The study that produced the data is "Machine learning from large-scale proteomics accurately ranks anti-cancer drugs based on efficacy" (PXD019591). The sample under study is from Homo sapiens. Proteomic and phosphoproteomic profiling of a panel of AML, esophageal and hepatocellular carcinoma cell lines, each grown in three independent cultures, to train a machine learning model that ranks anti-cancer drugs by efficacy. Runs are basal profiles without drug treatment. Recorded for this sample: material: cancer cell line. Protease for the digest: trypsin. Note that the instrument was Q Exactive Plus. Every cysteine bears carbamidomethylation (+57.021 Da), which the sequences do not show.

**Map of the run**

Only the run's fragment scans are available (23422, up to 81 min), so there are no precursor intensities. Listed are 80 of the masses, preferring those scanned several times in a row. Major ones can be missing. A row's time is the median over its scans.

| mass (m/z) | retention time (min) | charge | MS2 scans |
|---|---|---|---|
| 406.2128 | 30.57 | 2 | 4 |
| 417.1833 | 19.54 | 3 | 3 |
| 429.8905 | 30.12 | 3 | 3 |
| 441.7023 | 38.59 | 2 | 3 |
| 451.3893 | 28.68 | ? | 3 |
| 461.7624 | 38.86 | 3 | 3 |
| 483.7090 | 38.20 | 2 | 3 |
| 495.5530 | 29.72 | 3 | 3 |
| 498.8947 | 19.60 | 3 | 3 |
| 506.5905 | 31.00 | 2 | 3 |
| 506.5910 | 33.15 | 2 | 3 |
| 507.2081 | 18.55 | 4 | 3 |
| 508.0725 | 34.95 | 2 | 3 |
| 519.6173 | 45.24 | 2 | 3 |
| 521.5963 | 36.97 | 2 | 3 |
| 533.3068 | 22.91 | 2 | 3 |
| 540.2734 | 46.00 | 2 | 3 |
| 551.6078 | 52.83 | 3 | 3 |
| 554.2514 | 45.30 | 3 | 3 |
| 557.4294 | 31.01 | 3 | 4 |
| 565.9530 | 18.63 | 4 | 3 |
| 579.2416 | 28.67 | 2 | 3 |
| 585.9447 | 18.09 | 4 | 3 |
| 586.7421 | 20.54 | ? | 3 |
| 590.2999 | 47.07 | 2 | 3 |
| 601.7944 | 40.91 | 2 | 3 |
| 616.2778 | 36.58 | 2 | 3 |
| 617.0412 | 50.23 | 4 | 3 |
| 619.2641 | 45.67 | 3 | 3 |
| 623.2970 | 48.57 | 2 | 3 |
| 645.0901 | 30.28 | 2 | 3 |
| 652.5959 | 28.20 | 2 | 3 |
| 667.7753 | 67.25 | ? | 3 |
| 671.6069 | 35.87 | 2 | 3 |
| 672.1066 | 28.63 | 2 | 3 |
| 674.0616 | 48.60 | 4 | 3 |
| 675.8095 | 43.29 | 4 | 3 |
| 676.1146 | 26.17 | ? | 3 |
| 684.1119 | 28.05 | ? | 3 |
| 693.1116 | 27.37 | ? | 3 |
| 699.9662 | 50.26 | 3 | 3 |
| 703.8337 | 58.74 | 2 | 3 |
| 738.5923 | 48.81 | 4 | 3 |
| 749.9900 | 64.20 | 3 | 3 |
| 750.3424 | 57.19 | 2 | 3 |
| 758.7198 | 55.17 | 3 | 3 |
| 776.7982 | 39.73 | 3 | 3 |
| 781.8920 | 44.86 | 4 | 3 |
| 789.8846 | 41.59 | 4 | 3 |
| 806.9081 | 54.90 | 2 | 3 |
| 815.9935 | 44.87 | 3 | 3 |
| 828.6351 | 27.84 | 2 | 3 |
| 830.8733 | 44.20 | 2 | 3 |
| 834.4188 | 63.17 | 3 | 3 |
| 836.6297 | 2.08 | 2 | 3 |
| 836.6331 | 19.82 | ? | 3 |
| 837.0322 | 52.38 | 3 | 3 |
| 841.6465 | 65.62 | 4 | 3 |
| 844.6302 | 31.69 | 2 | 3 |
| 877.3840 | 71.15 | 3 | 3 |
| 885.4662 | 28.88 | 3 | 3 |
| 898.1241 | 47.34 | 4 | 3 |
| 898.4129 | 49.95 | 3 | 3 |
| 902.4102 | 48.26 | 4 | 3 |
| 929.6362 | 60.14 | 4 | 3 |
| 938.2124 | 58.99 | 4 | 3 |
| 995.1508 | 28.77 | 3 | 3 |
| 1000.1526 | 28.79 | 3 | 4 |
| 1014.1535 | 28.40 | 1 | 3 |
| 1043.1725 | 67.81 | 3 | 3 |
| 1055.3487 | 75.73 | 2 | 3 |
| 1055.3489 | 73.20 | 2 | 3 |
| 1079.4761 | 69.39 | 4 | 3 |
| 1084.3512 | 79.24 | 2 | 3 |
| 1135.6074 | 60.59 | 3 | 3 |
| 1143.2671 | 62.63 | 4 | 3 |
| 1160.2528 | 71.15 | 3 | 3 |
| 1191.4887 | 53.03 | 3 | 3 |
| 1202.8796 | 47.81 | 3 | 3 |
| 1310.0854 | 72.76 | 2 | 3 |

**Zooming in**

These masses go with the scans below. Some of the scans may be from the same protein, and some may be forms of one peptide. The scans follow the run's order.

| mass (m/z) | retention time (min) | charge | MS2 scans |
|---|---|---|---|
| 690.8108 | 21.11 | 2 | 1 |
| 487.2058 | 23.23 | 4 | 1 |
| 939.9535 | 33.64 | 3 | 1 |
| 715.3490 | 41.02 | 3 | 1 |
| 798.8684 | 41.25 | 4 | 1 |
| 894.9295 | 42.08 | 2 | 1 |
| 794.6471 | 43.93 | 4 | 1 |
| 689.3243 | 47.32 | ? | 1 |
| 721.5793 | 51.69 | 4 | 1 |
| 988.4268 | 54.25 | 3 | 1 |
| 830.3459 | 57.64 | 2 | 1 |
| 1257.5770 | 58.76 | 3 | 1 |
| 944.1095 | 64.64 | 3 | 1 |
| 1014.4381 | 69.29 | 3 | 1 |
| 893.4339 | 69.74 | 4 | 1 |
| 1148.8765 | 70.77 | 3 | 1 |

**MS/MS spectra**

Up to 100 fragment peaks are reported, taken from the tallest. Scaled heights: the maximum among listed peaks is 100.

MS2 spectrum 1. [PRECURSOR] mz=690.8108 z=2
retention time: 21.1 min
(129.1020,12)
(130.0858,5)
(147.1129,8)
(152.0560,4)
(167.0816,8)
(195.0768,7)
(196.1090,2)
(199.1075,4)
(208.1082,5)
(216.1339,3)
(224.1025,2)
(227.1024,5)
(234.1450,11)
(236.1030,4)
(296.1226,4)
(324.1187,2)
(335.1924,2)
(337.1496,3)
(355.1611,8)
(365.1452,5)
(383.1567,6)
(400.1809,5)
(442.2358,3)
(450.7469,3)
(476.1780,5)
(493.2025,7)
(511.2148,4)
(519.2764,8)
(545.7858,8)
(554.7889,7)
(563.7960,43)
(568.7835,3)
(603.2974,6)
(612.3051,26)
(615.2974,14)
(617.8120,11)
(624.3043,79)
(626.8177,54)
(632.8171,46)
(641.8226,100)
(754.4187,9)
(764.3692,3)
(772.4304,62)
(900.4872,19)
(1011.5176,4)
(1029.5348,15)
Proposed peptide: SS[+79.9663]PEQPRPSTSK, 75%; else S[+79.9663]SPEQPRPSTSK, 25%
Source protein: Protein PML (PML, P29590)
Marked peaks for the first candidate: 129.1020 is y1-H2O | 130.0858 is y1-NH3 | 147.1129 is y1 | 199.1075 is internal-PE-CO | 216.1339 is y2-H2O | 227.1024 is internal-PE | 234.1450 is y2 | 335.1924 is y3 | 337.1496 is internal-PEQ-H2O | 355.1611 is internal-PEQ | 383.1567 is b4-H3PO4 | 442.2358 is y8-NH3(2+) | 450.7469 is y8(2+) | 511.2148 is b5-H3PO4 | 519.2764 is y5 | 554.7889 is y10-H2O(2+) | 563.7960 is y10(2+) | 641.8226 is p-H3PO4(2+) | 754.4187 is y7-H2O | 764.3692 is b7-H3PO4 | 772.4304 is y7 | 900.4872 is y8 | 1011.5176 is y9-H2O | 1029.5348 is y9

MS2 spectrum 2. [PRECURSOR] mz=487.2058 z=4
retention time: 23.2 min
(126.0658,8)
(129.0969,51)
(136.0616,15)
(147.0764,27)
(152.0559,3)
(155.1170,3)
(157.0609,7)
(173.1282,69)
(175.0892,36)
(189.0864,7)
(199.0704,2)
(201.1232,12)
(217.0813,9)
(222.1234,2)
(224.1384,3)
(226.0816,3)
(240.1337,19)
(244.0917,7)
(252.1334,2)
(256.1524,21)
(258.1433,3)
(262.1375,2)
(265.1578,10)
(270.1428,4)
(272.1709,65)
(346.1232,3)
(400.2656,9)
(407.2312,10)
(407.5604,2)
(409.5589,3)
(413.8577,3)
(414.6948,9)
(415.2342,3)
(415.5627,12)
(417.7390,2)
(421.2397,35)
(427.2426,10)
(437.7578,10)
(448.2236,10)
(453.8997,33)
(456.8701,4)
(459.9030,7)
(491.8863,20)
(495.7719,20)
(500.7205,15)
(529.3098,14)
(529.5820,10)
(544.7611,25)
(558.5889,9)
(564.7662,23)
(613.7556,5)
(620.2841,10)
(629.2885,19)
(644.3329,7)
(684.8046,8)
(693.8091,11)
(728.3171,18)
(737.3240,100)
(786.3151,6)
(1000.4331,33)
Proposed peptide: SSSISEEKGDS[+79.9663]DDEKPR, 99%
Source protein: Apoptotic chromatin condensation inducer in the nucleus (ACIN1, Q9UKV3)
Marked peaks: 147.0764 is a2 | 157.0609 is b2-H2O | 173.1282 is internal-SI-CO | 189.0864 is internal-SE-CO | 199.0704 is internal-SE-H2O | 201.1232 is internal-SI | 217.0813 is internal-SE | 240.1337 is internal-EK-H2O | 244.0917 is b3-H2O | 256.1524 is y4-H2O(2+) | 258.1433 is internal-EK | 265.1578 is y4(2+) | 272.1709 is y2 | 346.1232 is internal-SEE | 400.2656 is y3 | 414.6948 is y7-H3PO4(2+) | 500.7205 is y9-H3PO4(2+) | 529.3098 is y4 | 564.7662 is y10-H3PO4(2+) | 613.7556 is y10(2+) | 629.2885 is y11-H3PO4(2+) | 644.3329 is y5 | 693.8091 is y12-H3PO4(2+) | 737.3240 is y13-H3PO4(2+) | 786.3151 is y13(2+) | 1000.4331 is y9-H3PO4

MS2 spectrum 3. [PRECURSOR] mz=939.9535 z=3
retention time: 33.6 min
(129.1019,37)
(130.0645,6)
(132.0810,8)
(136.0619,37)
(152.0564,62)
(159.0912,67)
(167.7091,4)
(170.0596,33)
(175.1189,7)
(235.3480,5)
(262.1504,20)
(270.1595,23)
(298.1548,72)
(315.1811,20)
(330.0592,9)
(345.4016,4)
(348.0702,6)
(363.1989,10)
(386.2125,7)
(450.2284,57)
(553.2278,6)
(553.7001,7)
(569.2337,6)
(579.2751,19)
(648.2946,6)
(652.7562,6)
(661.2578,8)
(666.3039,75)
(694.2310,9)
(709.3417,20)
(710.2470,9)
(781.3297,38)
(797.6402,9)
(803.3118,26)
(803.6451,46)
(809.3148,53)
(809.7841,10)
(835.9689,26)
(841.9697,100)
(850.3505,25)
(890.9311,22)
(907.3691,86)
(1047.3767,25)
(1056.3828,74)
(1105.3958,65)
Proposed peptide: WKAEGHS[+79.9663]DDES[+79.9663]DS[+79.9663]EGS[+79.9663]DSESTSR, 90%
Source protein: Serine/threonine-protein kinase 26 (STK26, Q9P289)
Marked peaks: 159.0912 is imm. W | 175.1189 is y1 | 262.1504 is y2 | 298.1548 is b2-NH3 | 315.1811 is b2 | 363.1989 is y3 | 450.2284 is y4 | 553.7001 is b9(2+) | 569.2337 is b10-H3PO4(2+) | 579.2751 is y5 | 648.2946 is y6-H2O | 666.3039 is y6 | 709.3417 is b6 | 710.2470 is b12-H3PO4(2+) | 781.3297 is y7 | 850.3505 is y8-H3PO4 | 907.3691 is y9-H3PO4

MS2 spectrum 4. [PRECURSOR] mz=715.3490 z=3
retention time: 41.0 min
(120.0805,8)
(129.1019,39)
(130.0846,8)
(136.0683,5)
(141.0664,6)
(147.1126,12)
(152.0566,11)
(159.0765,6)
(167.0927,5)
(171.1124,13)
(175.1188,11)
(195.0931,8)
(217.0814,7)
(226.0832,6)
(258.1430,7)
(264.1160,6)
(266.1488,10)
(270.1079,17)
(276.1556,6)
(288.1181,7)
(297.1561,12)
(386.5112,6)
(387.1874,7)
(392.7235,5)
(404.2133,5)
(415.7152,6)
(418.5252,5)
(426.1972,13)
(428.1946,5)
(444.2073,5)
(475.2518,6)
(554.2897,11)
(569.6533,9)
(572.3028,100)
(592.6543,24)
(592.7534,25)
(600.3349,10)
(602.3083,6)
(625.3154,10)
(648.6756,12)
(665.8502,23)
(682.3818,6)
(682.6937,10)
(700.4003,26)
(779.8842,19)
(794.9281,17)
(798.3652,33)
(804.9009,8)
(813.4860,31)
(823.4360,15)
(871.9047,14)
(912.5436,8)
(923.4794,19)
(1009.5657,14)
Proposed peptide: ASELGHS[+79.9663]LNENVLKPAQEK, 99%
Source protein: ADP-ribosylation factor GTPase-activating protein 1 (ARFGAP1, Q8N6T3)
Marked peaks: 129.1019 is y1-H2O | 130.0846 is y1-NH3 | 141.0664 is b2-H2O | 147.1126 is y1 | 159.0765 is b2 | 171.1124 is internal-LG | 217.0814 is internal-SE | 258.1430 is y2-H2O | 270.1079 is b3-H2O | 276.1556 is y2 | 288.1181 is b3 | 297.1561 is internal-PAQ | 387.1874 is y3-NH3 | 404.2133 is y3 | 426.1972 is internal-PAQE | 475.2518 is y4 | 554.2897 is y5-H2O | 572.3028 is y5 | 682.3818 is y6-H2O | 682.6937 is p-H3PO4(3+) | 700.4003 is y6 | 794.9281 is y14-H3PO4(2+) | 813.4860 is y7 | 823.4360 is y15-H3PO4(2+) | 912.5436 is y8 | 1009.5657 is y9-NH3

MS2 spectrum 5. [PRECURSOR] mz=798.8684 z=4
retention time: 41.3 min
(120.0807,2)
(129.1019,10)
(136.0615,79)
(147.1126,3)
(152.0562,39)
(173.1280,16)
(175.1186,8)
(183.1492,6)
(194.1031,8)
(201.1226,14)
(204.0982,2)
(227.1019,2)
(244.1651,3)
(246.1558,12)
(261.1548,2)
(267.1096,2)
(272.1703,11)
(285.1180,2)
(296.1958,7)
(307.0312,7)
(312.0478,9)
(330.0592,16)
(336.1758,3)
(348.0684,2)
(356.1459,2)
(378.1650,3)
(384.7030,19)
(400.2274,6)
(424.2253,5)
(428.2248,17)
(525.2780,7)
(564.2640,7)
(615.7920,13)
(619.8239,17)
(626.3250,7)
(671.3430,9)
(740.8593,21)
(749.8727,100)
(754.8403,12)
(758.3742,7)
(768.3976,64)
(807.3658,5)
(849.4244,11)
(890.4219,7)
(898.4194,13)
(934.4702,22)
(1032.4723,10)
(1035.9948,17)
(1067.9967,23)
Proposed peptide: ISLTSLHSASSNTS[+79.9663]LSGHRGSPS[+79.9663]PPQAEAR, 25%; else ISLTSLHSASSNTSLSGHRGS[+79.9663]PS[+79.9663]PPQAEAR, 15%; else ISLTS[+79.9663]LHSASSNTSLSGHRGSPS[+79.9663]PPQAEAR, 10%; else ISLTSLHS[+79.9663]ASSNTSLSGHRGSPS[+79.9663]PPQAEAR, 10%
Source protein: SH3KBP1-binding protein 1 (SHKBP1, Q8TBC3), if the peptide is right
Marked peaks for the first candidate: 173.1280 is a2 | 175.1186 is y1 | 201.1226 is b2 | 246.1558 is y2 | 296.1958 is b3-H2O | 336.1758 is y6(2+) | 384.7030 is y7(2+) | 428.2248 is y4-H2O | 671.3430 is y6 | 754.8403 is y14-H2O(2+) | 758.3742 is y15-H3PO4(2+) | 768.3976 is y7 | 807.3658 is y15(2+) | 898.4194 is y17-H3PO4(2+) | 934.4702 is y9-H3PO4

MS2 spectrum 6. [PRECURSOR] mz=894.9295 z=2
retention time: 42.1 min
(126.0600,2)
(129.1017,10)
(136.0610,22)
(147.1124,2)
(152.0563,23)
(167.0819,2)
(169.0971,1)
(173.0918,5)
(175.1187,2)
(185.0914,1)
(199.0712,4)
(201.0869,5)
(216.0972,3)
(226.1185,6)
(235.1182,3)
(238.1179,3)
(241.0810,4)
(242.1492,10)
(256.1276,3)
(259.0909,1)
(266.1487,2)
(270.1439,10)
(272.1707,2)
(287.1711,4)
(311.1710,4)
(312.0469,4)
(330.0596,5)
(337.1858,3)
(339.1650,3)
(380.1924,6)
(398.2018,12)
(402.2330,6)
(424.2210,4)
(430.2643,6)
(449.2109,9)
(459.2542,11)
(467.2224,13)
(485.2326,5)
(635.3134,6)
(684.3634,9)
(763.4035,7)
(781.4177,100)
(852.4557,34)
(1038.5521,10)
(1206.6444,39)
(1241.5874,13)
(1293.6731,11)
Proposed peptide: S[+79.9663]SLQSPASVAPPQGPGTK, 50%; else SS[+79.9663]LQSPASVAPPQGPGTK, 45%
Source protein: Coiled-coil domain-containing protein 88B (CCDC88B, A6NC98)
Marked peaks for the first candidate: 129.1017 is y1-H2O | 147.1124 is y1 | 167.0819 is internal-SP-H2O | 169.0971 is internal-PA | 185.0914 is internal-SP | 216.0972 is internal-QS | 226.1185 is internal-PQ | 238.1179 is internal-SPA-H2O | 242.1492 is internal-LQ | 256.1276 is internal-SPA | 266.1487 is internal-APP | 270.1439 is b3-H3PO4 | 287.1711 is y3-H2O | 380.1924 is internal-PPQG | 398.2018 is b4-H3PO4 | 402.2330 is y4 | 459.2542 is y5 | 485.2326 is b5-H3PO4 | 684.3634 is y7 | 763.4035 is y8-H2O | 781.4177 is y8 | 852.4557 is y9 | 1038.5521 is y11 | 1206.6444 is y13 | 1293.6731 is y14

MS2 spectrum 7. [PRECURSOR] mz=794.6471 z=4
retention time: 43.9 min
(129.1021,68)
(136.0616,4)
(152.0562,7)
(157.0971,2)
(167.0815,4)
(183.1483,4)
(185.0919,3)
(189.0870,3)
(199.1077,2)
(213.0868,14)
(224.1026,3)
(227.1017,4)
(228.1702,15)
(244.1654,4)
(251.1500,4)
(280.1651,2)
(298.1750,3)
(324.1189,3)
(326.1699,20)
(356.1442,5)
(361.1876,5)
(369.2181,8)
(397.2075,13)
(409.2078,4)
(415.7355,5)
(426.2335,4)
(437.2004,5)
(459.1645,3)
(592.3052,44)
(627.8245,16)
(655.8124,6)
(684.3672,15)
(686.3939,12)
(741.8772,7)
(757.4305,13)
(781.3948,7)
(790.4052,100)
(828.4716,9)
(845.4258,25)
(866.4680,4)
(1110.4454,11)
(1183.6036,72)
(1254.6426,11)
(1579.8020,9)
Proposed peptide: VKPPPS[+79.9663]PTTEGPSLQPDLAPEEAAGTQRPK, 55%; else VKPPPSPTTEGPS[+79.9663]LQPDLAPEEAAGTQRPK, 20%; else VKPPPSPTT[+79.9663]EGPSLQPDLAPEEAAGTQRPK, 10%; else VKPPPSPT[+79.9663]TEGPSLQPDLAPEEAAGTQRPK, 5%
Source protein: PALM2-AKAP2 fusion protein (PALM2AKAP2, Q9Y2D5)
Marked peaks for the first candidate: 129.1021 is y1-H2O | 157.0971 is internal-PS-CO | 167.0815 is internal-PS-H2O | 185.0919 is internal-PS | 199.1077 is internal-PT | 213.0868 is internal-PD | 227.1017 is internal-PE | 228.1702 is b2 | 244.1654 is y2 | 280.1651 is internal-PSL-H2O | 298.1750 is internal-PSL | 326.1699 is internal-PDL | 356.1442 is internal-PEE | 397.2075 is internal-PDLA | 426.2335 is internal-PSLQ | 459.1645 is internal-PPPS[+79.9663] | 592.3052 is y11(2+) | 627.8245 is y12(2+) | 684.3672 is y13(2+) | 686.3939 is y6 | 741.8772 is y14(2+) | 757.4305 is y7 | 781.3948 is y15-H2O(2+) | 790.4052 is y15(2+) | 828.4716 is y8 | 845.4258 is y16-H2O(2+) | 1183.6036 is y11 | 1254.6426 is y12 | 1579.8020 is y15

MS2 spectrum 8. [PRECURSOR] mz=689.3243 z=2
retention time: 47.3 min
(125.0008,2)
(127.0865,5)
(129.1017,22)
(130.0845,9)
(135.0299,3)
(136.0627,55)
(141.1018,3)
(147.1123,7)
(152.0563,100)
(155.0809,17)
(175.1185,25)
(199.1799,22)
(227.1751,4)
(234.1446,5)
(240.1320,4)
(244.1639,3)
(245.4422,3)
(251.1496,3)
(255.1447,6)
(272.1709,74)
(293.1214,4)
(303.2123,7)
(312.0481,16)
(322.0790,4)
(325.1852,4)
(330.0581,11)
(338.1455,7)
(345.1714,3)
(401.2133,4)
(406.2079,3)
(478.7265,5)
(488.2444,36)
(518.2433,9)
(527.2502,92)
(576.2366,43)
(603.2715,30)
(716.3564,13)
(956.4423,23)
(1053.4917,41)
Proposed peptide: LIPGS[+79.9663]NLDSEPR, 99%
Source protein: Protein GOLM2 (GOLM2, Q6P4E1)
Marked peaks: 127.0865 is internal-PG-CO | 155.0809 is internal-PG | 175.1185 is y1 | 199.1799 is a2 | 227.1751 is b2 | 255.1447 is y2-NH3 | 272.1709 is y2 | 322.0790 is internal-PGS[+79.9663] | 401.2133 is y3 | 478.7265 is y9-H3PO4(2+) | 488.2444 is y4 | 527.2502 is y10-H3PO4(2+) | 576.2366 is y10(2+) | 603.2715 is y5 | 716.3564 is y6 | 956.4423 is y9-H3PO4 | 1053.4917 is y10-H3PO4

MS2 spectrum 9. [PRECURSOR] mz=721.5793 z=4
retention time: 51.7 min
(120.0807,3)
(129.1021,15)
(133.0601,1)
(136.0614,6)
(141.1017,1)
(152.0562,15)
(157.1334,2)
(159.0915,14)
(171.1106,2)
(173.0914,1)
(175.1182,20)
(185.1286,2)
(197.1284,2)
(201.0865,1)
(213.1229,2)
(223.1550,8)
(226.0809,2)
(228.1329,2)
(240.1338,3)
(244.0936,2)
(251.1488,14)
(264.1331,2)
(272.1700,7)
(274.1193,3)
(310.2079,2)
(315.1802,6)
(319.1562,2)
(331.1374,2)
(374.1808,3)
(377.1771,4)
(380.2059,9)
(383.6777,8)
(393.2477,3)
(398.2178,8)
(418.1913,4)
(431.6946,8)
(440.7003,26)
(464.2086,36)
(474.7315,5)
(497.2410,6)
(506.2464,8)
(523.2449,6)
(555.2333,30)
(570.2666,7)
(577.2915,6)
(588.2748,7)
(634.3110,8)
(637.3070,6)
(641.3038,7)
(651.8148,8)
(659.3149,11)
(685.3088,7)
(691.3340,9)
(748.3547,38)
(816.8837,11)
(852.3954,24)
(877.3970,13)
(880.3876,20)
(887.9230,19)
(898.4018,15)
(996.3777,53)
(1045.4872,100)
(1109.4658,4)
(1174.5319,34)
Proposed peptide: HLFSS[+79.9663]TENLAAGSWKEPAEGGGLSSDR, 40%; else HLFS[+79.9663]STENLAAGSWKEPAEGGGLSSDR, 35%; else HLFSST[+79.9663]ENLAAGSWKEPAEGGGLSSDR, 20%
Source protein: Rab11 family-interacting protein 1 (RAB11FIP1, Q6WKZ4)
Marked peaks for the first candidate: 120.0807 is imm. F | 157.1334 is internal-LA-CO | 159.0915 is imm. W | 171.1106 is internal-GL | 173.0914 is internal-AE-CO | 175.1182 is y1 | 185.1286 is internal-LA | 201.0865 is internal-AE | 223.1550 is a2 | 226.0809 is internal-EN-H2O | 228.1329 is internal-NL | 244.0936 is internal-EN | 251.1488 is b2 | 274.1193 is internal-SW | 315.1802 is internal-WK | 331.1374 is internal-GSW | 377.1771 is y3 | 380.2059 is b3-H2O | 398.2178 is b3 | 464.2086 is y4 | 506.2464 is b9-H3PO4(2+) | 523.2449 is y11(2+) | 555.2333 is b9(2+) | 577.2915 is y5 | 634.3110 is y6 | 651.8148 is y13(2+) | 691.3340 is y7 | 748.3547 is y8 | 816.8837 is y16(2+) | 852.3954 is y17(2+) | 877.3970 is y9 | 887.9230 is y18(2+) | 898.4018 is b8-H3PO4 | 996.3777 is b8 | 1045.4872 is y11 | 1109.4658 is b9 | 1174.5319 is y12

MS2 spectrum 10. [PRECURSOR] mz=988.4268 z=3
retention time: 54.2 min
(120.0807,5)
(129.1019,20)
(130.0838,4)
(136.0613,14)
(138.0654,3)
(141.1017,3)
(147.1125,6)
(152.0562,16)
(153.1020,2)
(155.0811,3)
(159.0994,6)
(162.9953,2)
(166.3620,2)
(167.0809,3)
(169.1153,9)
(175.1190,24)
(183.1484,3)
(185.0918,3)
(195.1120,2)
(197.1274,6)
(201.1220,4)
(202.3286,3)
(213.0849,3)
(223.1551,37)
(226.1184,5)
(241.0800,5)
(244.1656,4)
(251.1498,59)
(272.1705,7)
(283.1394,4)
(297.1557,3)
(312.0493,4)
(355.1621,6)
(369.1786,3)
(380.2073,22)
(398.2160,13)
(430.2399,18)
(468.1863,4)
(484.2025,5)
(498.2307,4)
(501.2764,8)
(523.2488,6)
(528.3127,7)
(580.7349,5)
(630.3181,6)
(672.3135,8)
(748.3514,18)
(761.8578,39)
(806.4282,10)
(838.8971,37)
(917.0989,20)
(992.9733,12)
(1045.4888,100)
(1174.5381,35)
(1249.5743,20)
Proposed peptide: HLFSS[+79.9663]TENLAAGS[+79.9663]WKEPAEGGGLSSDR, 20%; else HLFS[+79.9663]STENLAAGS[+79.9663]WKEPAEGGGLSSDR, 15%; else HLFSST[+79.9663]ENLAAGS[+79.9663]WKEPAEGGGLSSDR, 15%
Source protein: Rab11 family-interacting protein 1 (RAB11FIP1, Q6WKZ4), if the peptide is right
Marked peaks for the first candidate: 120.0807 is imm. F | 175.1190 is y1 | 201.1220 is internal-LS | 223.1551 is a2 | 251.1498 is b2 | 355.1621 is internal-PAEG | 380.2073 is b3-H2O | 398.2160 is b3 | 523.2488 is y11(2+) | 748.3514 is y8 | 1045.4888 is y11 | 1174.5381 is y12

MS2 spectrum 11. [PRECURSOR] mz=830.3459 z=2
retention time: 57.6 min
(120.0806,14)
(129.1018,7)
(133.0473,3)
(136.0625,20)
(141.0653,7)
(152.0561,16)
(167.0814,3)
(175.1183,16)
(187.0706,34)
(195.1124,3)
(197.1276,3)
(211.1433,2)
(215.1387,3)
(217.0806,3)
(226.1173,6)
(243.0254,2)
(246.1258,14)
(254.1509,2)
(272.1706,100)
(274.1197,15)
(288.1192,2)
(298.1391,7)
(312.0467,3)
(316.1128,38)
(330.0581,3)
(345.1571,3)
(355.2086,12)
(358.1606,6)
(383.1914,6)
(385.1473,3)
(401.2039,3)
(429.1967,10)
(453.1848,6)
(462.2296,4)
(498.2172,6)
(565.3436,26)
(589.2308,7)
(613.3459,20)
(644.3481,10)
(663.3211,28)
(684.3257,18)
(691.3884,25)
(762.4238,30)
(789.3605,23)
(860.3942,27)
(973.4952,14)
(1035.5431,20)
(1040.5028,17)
Proposed peptide: ADEICIAGS[+79.9663]PLT[+79.9663]PR, 99%
Source protein: Retinoblastoma-like protein 2 (RBL2, Q08999)
Marked peaks: 175.1183 is y1 | 187.0706 is b2 | 211.1433 is internal-PL | 246.1258 is internal-IC-CO | 272.1706 is y2 | 274.1197 is internal-IC | 288.1192 is a3 | 316.1128 is b3 | 345.1571 is internal-CIA | 355.2086 is y3-H3PO4 | 358.1606 is internal-DEI | 401.2039 is a4 | 429.1967 is b4 | 453.1848 is y3 | 565.3436 is y5-H3PO4 | 589.2308 is b5 | 663.3211 is y5 | 789.3605 is y7-H3PO4 | 860.3942 is y8-H3PO4

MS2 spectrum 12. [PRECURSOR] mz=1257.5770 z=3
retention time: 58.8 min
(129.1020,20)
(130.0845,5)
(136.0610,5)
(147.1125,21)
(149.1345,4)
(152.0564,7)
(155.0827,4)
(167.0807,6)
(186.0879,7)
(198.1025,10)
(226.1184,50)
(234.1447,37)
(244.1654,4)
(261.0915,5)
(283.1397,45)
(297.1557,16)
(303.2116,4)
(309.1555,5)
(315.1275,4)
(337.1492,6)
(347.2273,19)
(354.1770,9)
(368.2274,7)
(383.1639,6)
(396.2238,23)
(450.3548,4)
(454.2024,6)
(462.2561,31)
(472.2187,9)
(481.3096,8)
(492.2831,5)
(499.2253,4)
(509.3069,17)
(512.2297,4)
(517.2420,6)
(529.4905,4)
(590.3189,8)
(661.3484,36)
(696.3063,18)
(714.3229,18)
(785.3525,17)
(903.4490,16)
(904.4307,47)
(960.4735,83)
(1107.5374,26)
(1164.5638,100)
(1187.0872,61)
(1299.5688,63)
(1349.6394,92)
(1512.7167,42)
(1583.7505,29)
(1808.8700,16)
Proposed peptide: ASGAGGAGGQAYS[+79.9663]PGQPQGLLGPQAYGQGFGGGQAQDLSK, 90%
Source protein: Proline-rich protein 12 (PRR12, Q9ULL5)
Marked peaks: 129.1020 is y1-H2O | 130.0845 is y1-NH3 | 147.1125 is y1 | 155.0827 is internal-PG | 186.0879 is internal-GQ | 226.1184 is internal-QP | 234.1447 is y2 | 283.1397 is internal-PGQ | 297.1557 is internal-PQA | 315.1275 is internal-AQD | 347.2273 is y3 | 354.1770 is internal-QPQ | 383.1639 is b6-H2O | 396.2238 is internal-PQGL | 454.2024 is b7-H2O | 462.2561 is y4 | 472.2187 is b7 | 509.3069 is internal-PQGLL | 517.2420 is internal-PQAYG | 590.3189 is y5 | 661.3484 is y6 | 696.3063 is b10-H2O | 714.3229 is b10 | 785.3525 is b11 | 903.4490 is y9 | 960.4735 is y10 | 1107.5374 is y11 | 1164.5638 is y12 | 1299.5688 is b16-H3PO4 | 1349.6394 is y14 | 1512.7167 is y15 | 1583.7505 is y16 | 1808.8700 is y18

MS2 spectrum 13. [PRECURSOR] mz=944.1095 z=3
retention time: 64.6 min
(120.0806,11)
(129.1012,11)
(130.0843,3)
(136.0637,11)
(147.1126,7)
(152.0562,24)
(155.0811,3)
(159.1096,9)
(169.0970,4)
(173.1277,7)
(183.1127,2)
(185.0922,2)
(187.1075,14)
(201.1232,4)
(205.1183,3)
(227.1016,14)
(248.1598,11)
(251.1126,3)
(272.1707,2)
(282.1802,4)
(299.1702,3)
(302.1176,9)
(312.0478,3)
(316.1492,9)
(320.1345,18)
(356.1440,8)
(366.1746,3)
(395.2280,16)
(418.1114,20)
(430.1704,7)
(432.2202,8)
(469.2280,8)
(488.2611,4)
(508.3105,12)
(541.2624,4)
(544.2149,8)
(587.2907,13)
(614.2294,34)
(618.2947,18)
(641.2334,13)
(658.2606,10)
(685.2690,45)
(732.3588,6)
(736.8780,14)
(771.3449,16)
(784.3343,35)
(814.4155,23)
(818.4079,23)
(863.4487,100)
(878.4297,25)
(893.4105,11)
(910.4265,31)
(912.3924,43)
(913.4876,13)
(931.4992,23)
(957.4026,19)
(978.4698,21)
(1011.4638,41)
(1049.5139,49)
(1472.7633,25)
Proposed peptide: [+42.0106]-AHS[+79.9663]PVAVQVPGM[+15.9949]QNNIADPEELFTK, 99%
Source protein: Serine/threonine-protein kinase 26 (STK26, Q9P289)
Marked peaks: 120.0806 is imm. F | 129.1012 is y1-H2O | 130.0843 is y1-NH3 | 147.1126 is y1 | 155.0811 is internal-PG | 227.1016 is internal-PE | 248.1598 is y2 | 251.1126 is b2 | 299.1702 is internal-AVQ | 302.1176 is internal-PGM[+15.9949] | 320.1345 is b3-H3PO4 | 356.1440 is internal-PEE | 395.2280 is y3 | 418.1114 is b3 | 469.2280 is internal-PEEL | 508.3105 is y4 | 544.2149 is internal-PGM[+15.9949]QN | 587.2907 is b6-H3PO4 | 614.2294 is b5 | 658.2606 is internal-PGM[+15.9949]QNN | 685.2690 is b6 | 784.3343 is b7 | 814.4155 is b8-H3PO4 | 863.4487 is y7 | 878.4297 is y16-CH4SO(2+) | 910.4265 is y16(2+) | 912.3924 is b8 | 913.4876 is b9-H3PO4 | 978.4698 is y8 | 1011.4638 is b9 | 1049.5139 is y9

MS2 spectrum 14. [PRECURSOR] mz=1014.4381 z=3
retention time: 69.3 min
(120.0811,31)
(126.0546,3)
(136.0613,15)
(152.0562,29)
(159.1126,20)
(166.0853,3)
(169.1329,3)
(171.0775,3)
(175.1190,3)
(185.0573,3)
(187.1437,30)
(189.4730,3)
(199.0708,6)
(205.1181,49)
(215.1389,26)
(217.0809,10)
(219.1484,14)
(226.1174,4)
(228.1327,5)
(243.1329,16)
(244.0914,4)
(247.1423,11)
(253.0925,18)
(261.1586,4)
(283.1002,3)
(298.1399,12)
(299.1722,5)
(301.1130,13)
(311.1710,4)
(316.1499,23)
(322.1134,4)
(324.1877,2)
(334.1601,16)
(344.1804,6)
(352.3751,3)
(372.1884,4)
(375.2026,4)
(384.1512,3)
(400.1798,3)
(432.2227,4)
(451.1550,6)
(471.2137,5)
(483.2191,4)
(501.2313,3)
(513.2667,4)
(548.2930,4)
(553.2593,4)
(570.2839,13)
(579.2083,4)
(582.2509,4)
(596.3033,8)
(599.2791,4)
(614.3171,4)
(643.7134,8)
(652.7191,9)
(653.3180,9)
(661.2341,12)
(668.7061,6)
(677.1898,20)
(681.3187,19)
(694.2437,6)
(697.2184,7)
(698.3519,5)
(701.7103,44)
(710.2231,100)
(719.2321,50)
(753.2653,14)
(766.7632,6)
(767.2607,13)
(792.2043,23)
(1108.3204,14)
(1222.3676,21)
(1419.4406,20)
Proposed peptide: HDS[+79.9663]EQDNSDNNTIFVQGLGENVTIESV, 90%
Source protein: RNA-binding protein FUS (FUS, P35637)
Marked peaks: 120.0811 is imm. F | 187.1437 is internal-TI-CO | 199.0708 is internal-ES-H2O | 205.1181 is y2 | 215.1389 is internal-TI | 217.0809 is internal-ES | 219.1484 is internal-FV-CO | 228.1327 is internal-VQ | 243.1329 is internal-IE | 244.0914 is internal-QD | 247.1423 is internal-FV | 253.0925 is b2 | 261.1586 is internal-IF | 299.1722 is internal-QGL | 301.1130 is internal-GEN | 316.1499 is y3-H2O | 322.1134 is b3-H3PO4 | 334.1601 is y3 | 344.1804 is internal-TIE | 375.2026 is internal-FVQ | 400.1798 is internal-GENV | 432.2227 is internal-FVQG | 451.1550 is b4-H3PO4 | 548.2930 is y5 | 579.2083 is b5-H3PO4 | 668.7061 is b11(2+) | 677.1898 is b5 | 694.2437 is b6-H3PO4 | 710.2231 is b12-H2O(2+) | 719.2321 is b12(2+) | 766.7632 is b13-H2O(2+) | 767.2607 is b13-NH3(2+) | 1108.3204 is b9 | 1222.3676 is b10 | 1419.4406 is b12-H2O

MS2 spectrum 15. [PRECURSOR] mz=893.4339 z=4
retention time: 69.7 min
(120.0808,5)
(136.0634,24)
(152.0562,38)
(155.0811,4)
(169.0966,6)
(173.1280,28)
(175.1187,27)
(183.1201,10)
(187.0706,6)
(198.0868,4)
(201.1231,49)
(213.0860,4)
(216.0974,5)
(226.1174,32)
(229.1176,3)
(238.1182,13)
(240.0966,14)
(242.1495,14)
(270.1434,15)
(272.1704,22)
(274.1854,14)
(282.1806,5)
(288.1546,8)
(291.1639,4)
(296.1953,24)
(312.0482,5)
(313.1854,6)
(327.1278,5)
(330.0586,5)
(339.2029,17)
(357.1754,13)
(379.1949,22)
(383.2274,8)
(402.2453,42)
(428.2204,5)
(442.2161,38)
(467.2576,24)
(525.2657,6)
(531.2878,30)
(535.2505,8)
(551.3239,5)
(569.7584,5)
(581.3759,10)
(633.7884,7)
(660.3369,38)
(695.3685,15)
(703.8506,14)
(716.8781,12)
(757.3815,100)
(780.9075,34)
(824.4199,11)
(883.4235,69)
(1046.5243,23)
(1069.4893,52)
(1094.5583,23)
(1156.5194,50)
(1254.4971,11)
Proposed peptide: LSLSPALQDALHTFPQLQVEQSGEGS[+79.9663]PEEGAVR, 90%
Source protein: Proline-rich protein 12 (PRR12, Q9ULL5)
Marked peaks: 120.0808 is imm. F | 169.0966 is internal-PA | 173.1280 is a2 | 175.1187 is y1 | 187.0706 is internal-DA | 198.0868 is internal-QS-H2O | 201.1231 is b2 | 216.0974 is internal-QS | 226.1174 is internal-PQ | 229.1176 is internal-VE | 242.1495 is internal-LQ | 270.1434 is internal-SLS-H2O | 274.1854 is y2 | 282.1806 is internal-PAL | 288.1546 is internal-SLS | 296.1953 is b3-H2O | 313.1854 is internal-ALQ | 339.2029 is internal-PQL | 357.1754 is internal-LQD | 379.1949 is y7(2+) | 383.2274 is b4-H2O | 402.2453 is y4 | 442.2161 is y9-H3PO4(2+) | 467.2576 is internal-PQLQ | 525.2657 is internal-PALQD | 531.2878 is y5 | 535.2505 is y11-H3PO4(2+) | 695.3685 is internal-PQLQVE | 757.3815 is y7 | 883.4235 is y9-H3PO4 | 1069.4893 is y11-H3PO4 | 1156.5194 is y12-H3PO4 | 1254.4971 is y12

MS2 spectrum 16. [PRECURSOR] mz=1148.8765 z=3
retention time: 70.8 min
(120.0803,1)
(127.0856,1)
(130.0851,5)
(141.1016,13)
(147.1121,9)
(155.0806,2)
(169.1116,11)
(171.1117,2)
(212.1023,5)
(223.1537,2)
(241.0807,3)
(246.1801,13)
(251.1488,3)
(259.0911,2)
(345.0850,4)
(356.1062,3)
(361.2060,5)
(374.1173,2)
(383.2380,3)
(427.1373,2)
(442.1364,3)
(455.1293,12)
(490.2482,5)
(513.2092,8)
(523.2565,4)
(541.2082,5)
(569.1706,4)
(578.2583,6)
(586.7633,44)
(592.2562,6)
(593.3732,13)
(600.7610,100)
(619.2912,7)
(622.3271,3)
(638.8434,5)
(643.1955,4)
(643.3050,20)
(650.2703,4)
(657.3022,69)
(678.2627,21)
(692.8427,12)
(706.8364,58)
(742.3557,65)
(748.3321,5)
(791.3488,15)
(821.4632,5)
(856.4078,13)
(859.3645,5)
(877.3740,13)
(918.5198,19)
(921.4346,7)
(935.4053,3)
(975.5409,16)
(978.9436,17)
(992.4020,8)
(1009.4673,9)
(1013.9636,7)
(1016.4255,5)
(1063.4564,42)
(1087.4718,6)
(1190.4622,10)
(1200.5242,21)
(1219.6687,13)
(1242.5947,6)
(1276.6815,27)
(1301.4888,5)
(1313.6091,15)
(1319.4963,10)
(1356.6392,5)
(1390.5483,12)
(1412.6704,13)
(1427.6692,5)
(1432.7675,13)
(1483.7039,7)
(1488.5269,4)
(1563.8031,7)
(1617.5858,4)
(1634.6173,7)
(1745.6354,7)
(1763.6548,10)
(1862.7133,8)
Proposed peptide: APPCSGSSITEIINPNY[+79.9663]MGVGPFGPPMPLHVK, 90%
Source protein: Phosphatidylinositol 3,4,5-trisphosphate 5-phosphatase 1 (INPP5D, Q92835)
Marked peaks: 120.0803 is imm. F | 130.0851 is y1-NH3 | 141.1016 is a2 | 147.1121 is y1 | 246.1801 is y2 | 383.2380 is y3 | 513.2092 is b5 | 593.3732 is y5 | 638.8434 is y12(2+) | 821.4632 is y7 | 918.5198 is y8 | 975.5409 is y9 | 1009.4673 is y18(2+) | 1087.4718 is b11 | 1219.6687 is y11 | 1276.6815 is y12 | 1427.6692 is b14 | 1432.7675 is y14 | 1563.8031 is y15

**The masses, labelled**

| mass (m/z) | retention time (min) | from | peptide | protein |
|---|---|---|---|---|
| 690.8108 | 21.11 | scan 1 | SS[+79.9663]PEQPRPSTSK (site uncertain) | PML |
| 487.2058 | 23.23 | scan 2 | SSSISEEKGDS[+79.9663]DDEKPR | ACIN1 |
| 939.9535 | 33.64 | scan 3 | WKAEGHS[+79.9663]DDES[+79.9663]DS[+79.9663]EGS[+79.9663]DSESTSR | STK26 |
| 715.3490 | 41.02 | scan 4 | ASELGHS[+79.9663]LNENVLKPAQEK | ARFGAP1 |
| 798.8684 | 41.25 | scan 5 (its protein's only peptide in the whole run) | ISLTSLHSASSNTS[+79.9663]LSGHRGSPS[+79.9663]PPQAEAR (only a guess) | SHKBP1, if the peptide is right (rests on one peptide) |
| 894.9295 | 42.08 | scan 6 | S[+79.9663]SLQSPASVAPPQGPGTK (site uncertain) | CCDC88B |
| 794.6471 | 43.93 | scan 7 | VKPPPS[+79.9663]PTTEGPSLQPDLAPEEAAGTQRPK (site uncertain) | PALM2AKAP2 |
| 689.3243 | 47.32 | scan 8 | LIPGS[+79.9663]NLDSEPR | GOLM2 |
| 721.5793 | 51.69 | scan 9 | HLFSS[+79.9663]TENLAAGSWKEPAEGGGLSSDR (site uncertain) | RAB11FIP1 |
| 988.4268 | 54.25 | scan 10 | HLFSS[+79.9663]TENLAAGS[+79.9663]WKEPAEGGGLSSDR (only a guess) | RAB11FIP1, if the peptide is right |
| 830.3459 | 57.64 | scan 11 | ADEICIAGS[+79.9663]PLT[+79.9663]PR | RBL2 |
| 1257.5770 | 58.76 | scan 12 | ASGAGGAGGQAYS[+79.9663]PGQPQGLLGPQAYGQGFGGGQAQDLSK | PRR12 |
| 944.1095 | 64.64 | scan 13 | [+42.0106]-AHS[+79.9663]PVAVQVPGM[+15.9949]QNNIADPEELFTK | STK26 |
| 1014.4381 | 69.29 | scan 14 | HDS[+79.9663]EQDNSDNNTIFVQGLGENVTIESV | FUS |
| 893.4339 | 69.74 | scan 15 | LSLSPALQDALHTFPQLQVEQSGEGS[+79.9663]PEEGAVR | PRR12 |
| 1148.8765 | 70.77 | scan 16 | APPCSGSSITEIINPNY[+79.9663]MGVGPFGPPMPLHVK | INPP5D |

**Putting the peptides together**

- Scans 3 and 13: 2 peptides of Serine/threonine-protein kinase 26 (STK26, Q9P289). These scans cover residues 2-26 and 294-316 of its 416 residues.
- Scans 12 and 15: 2 peptides of Proline-rich protein 12 (PRR12, Q9ULL5). These scans cover residues 432-471 and 1900-1932 of its 2036 residues.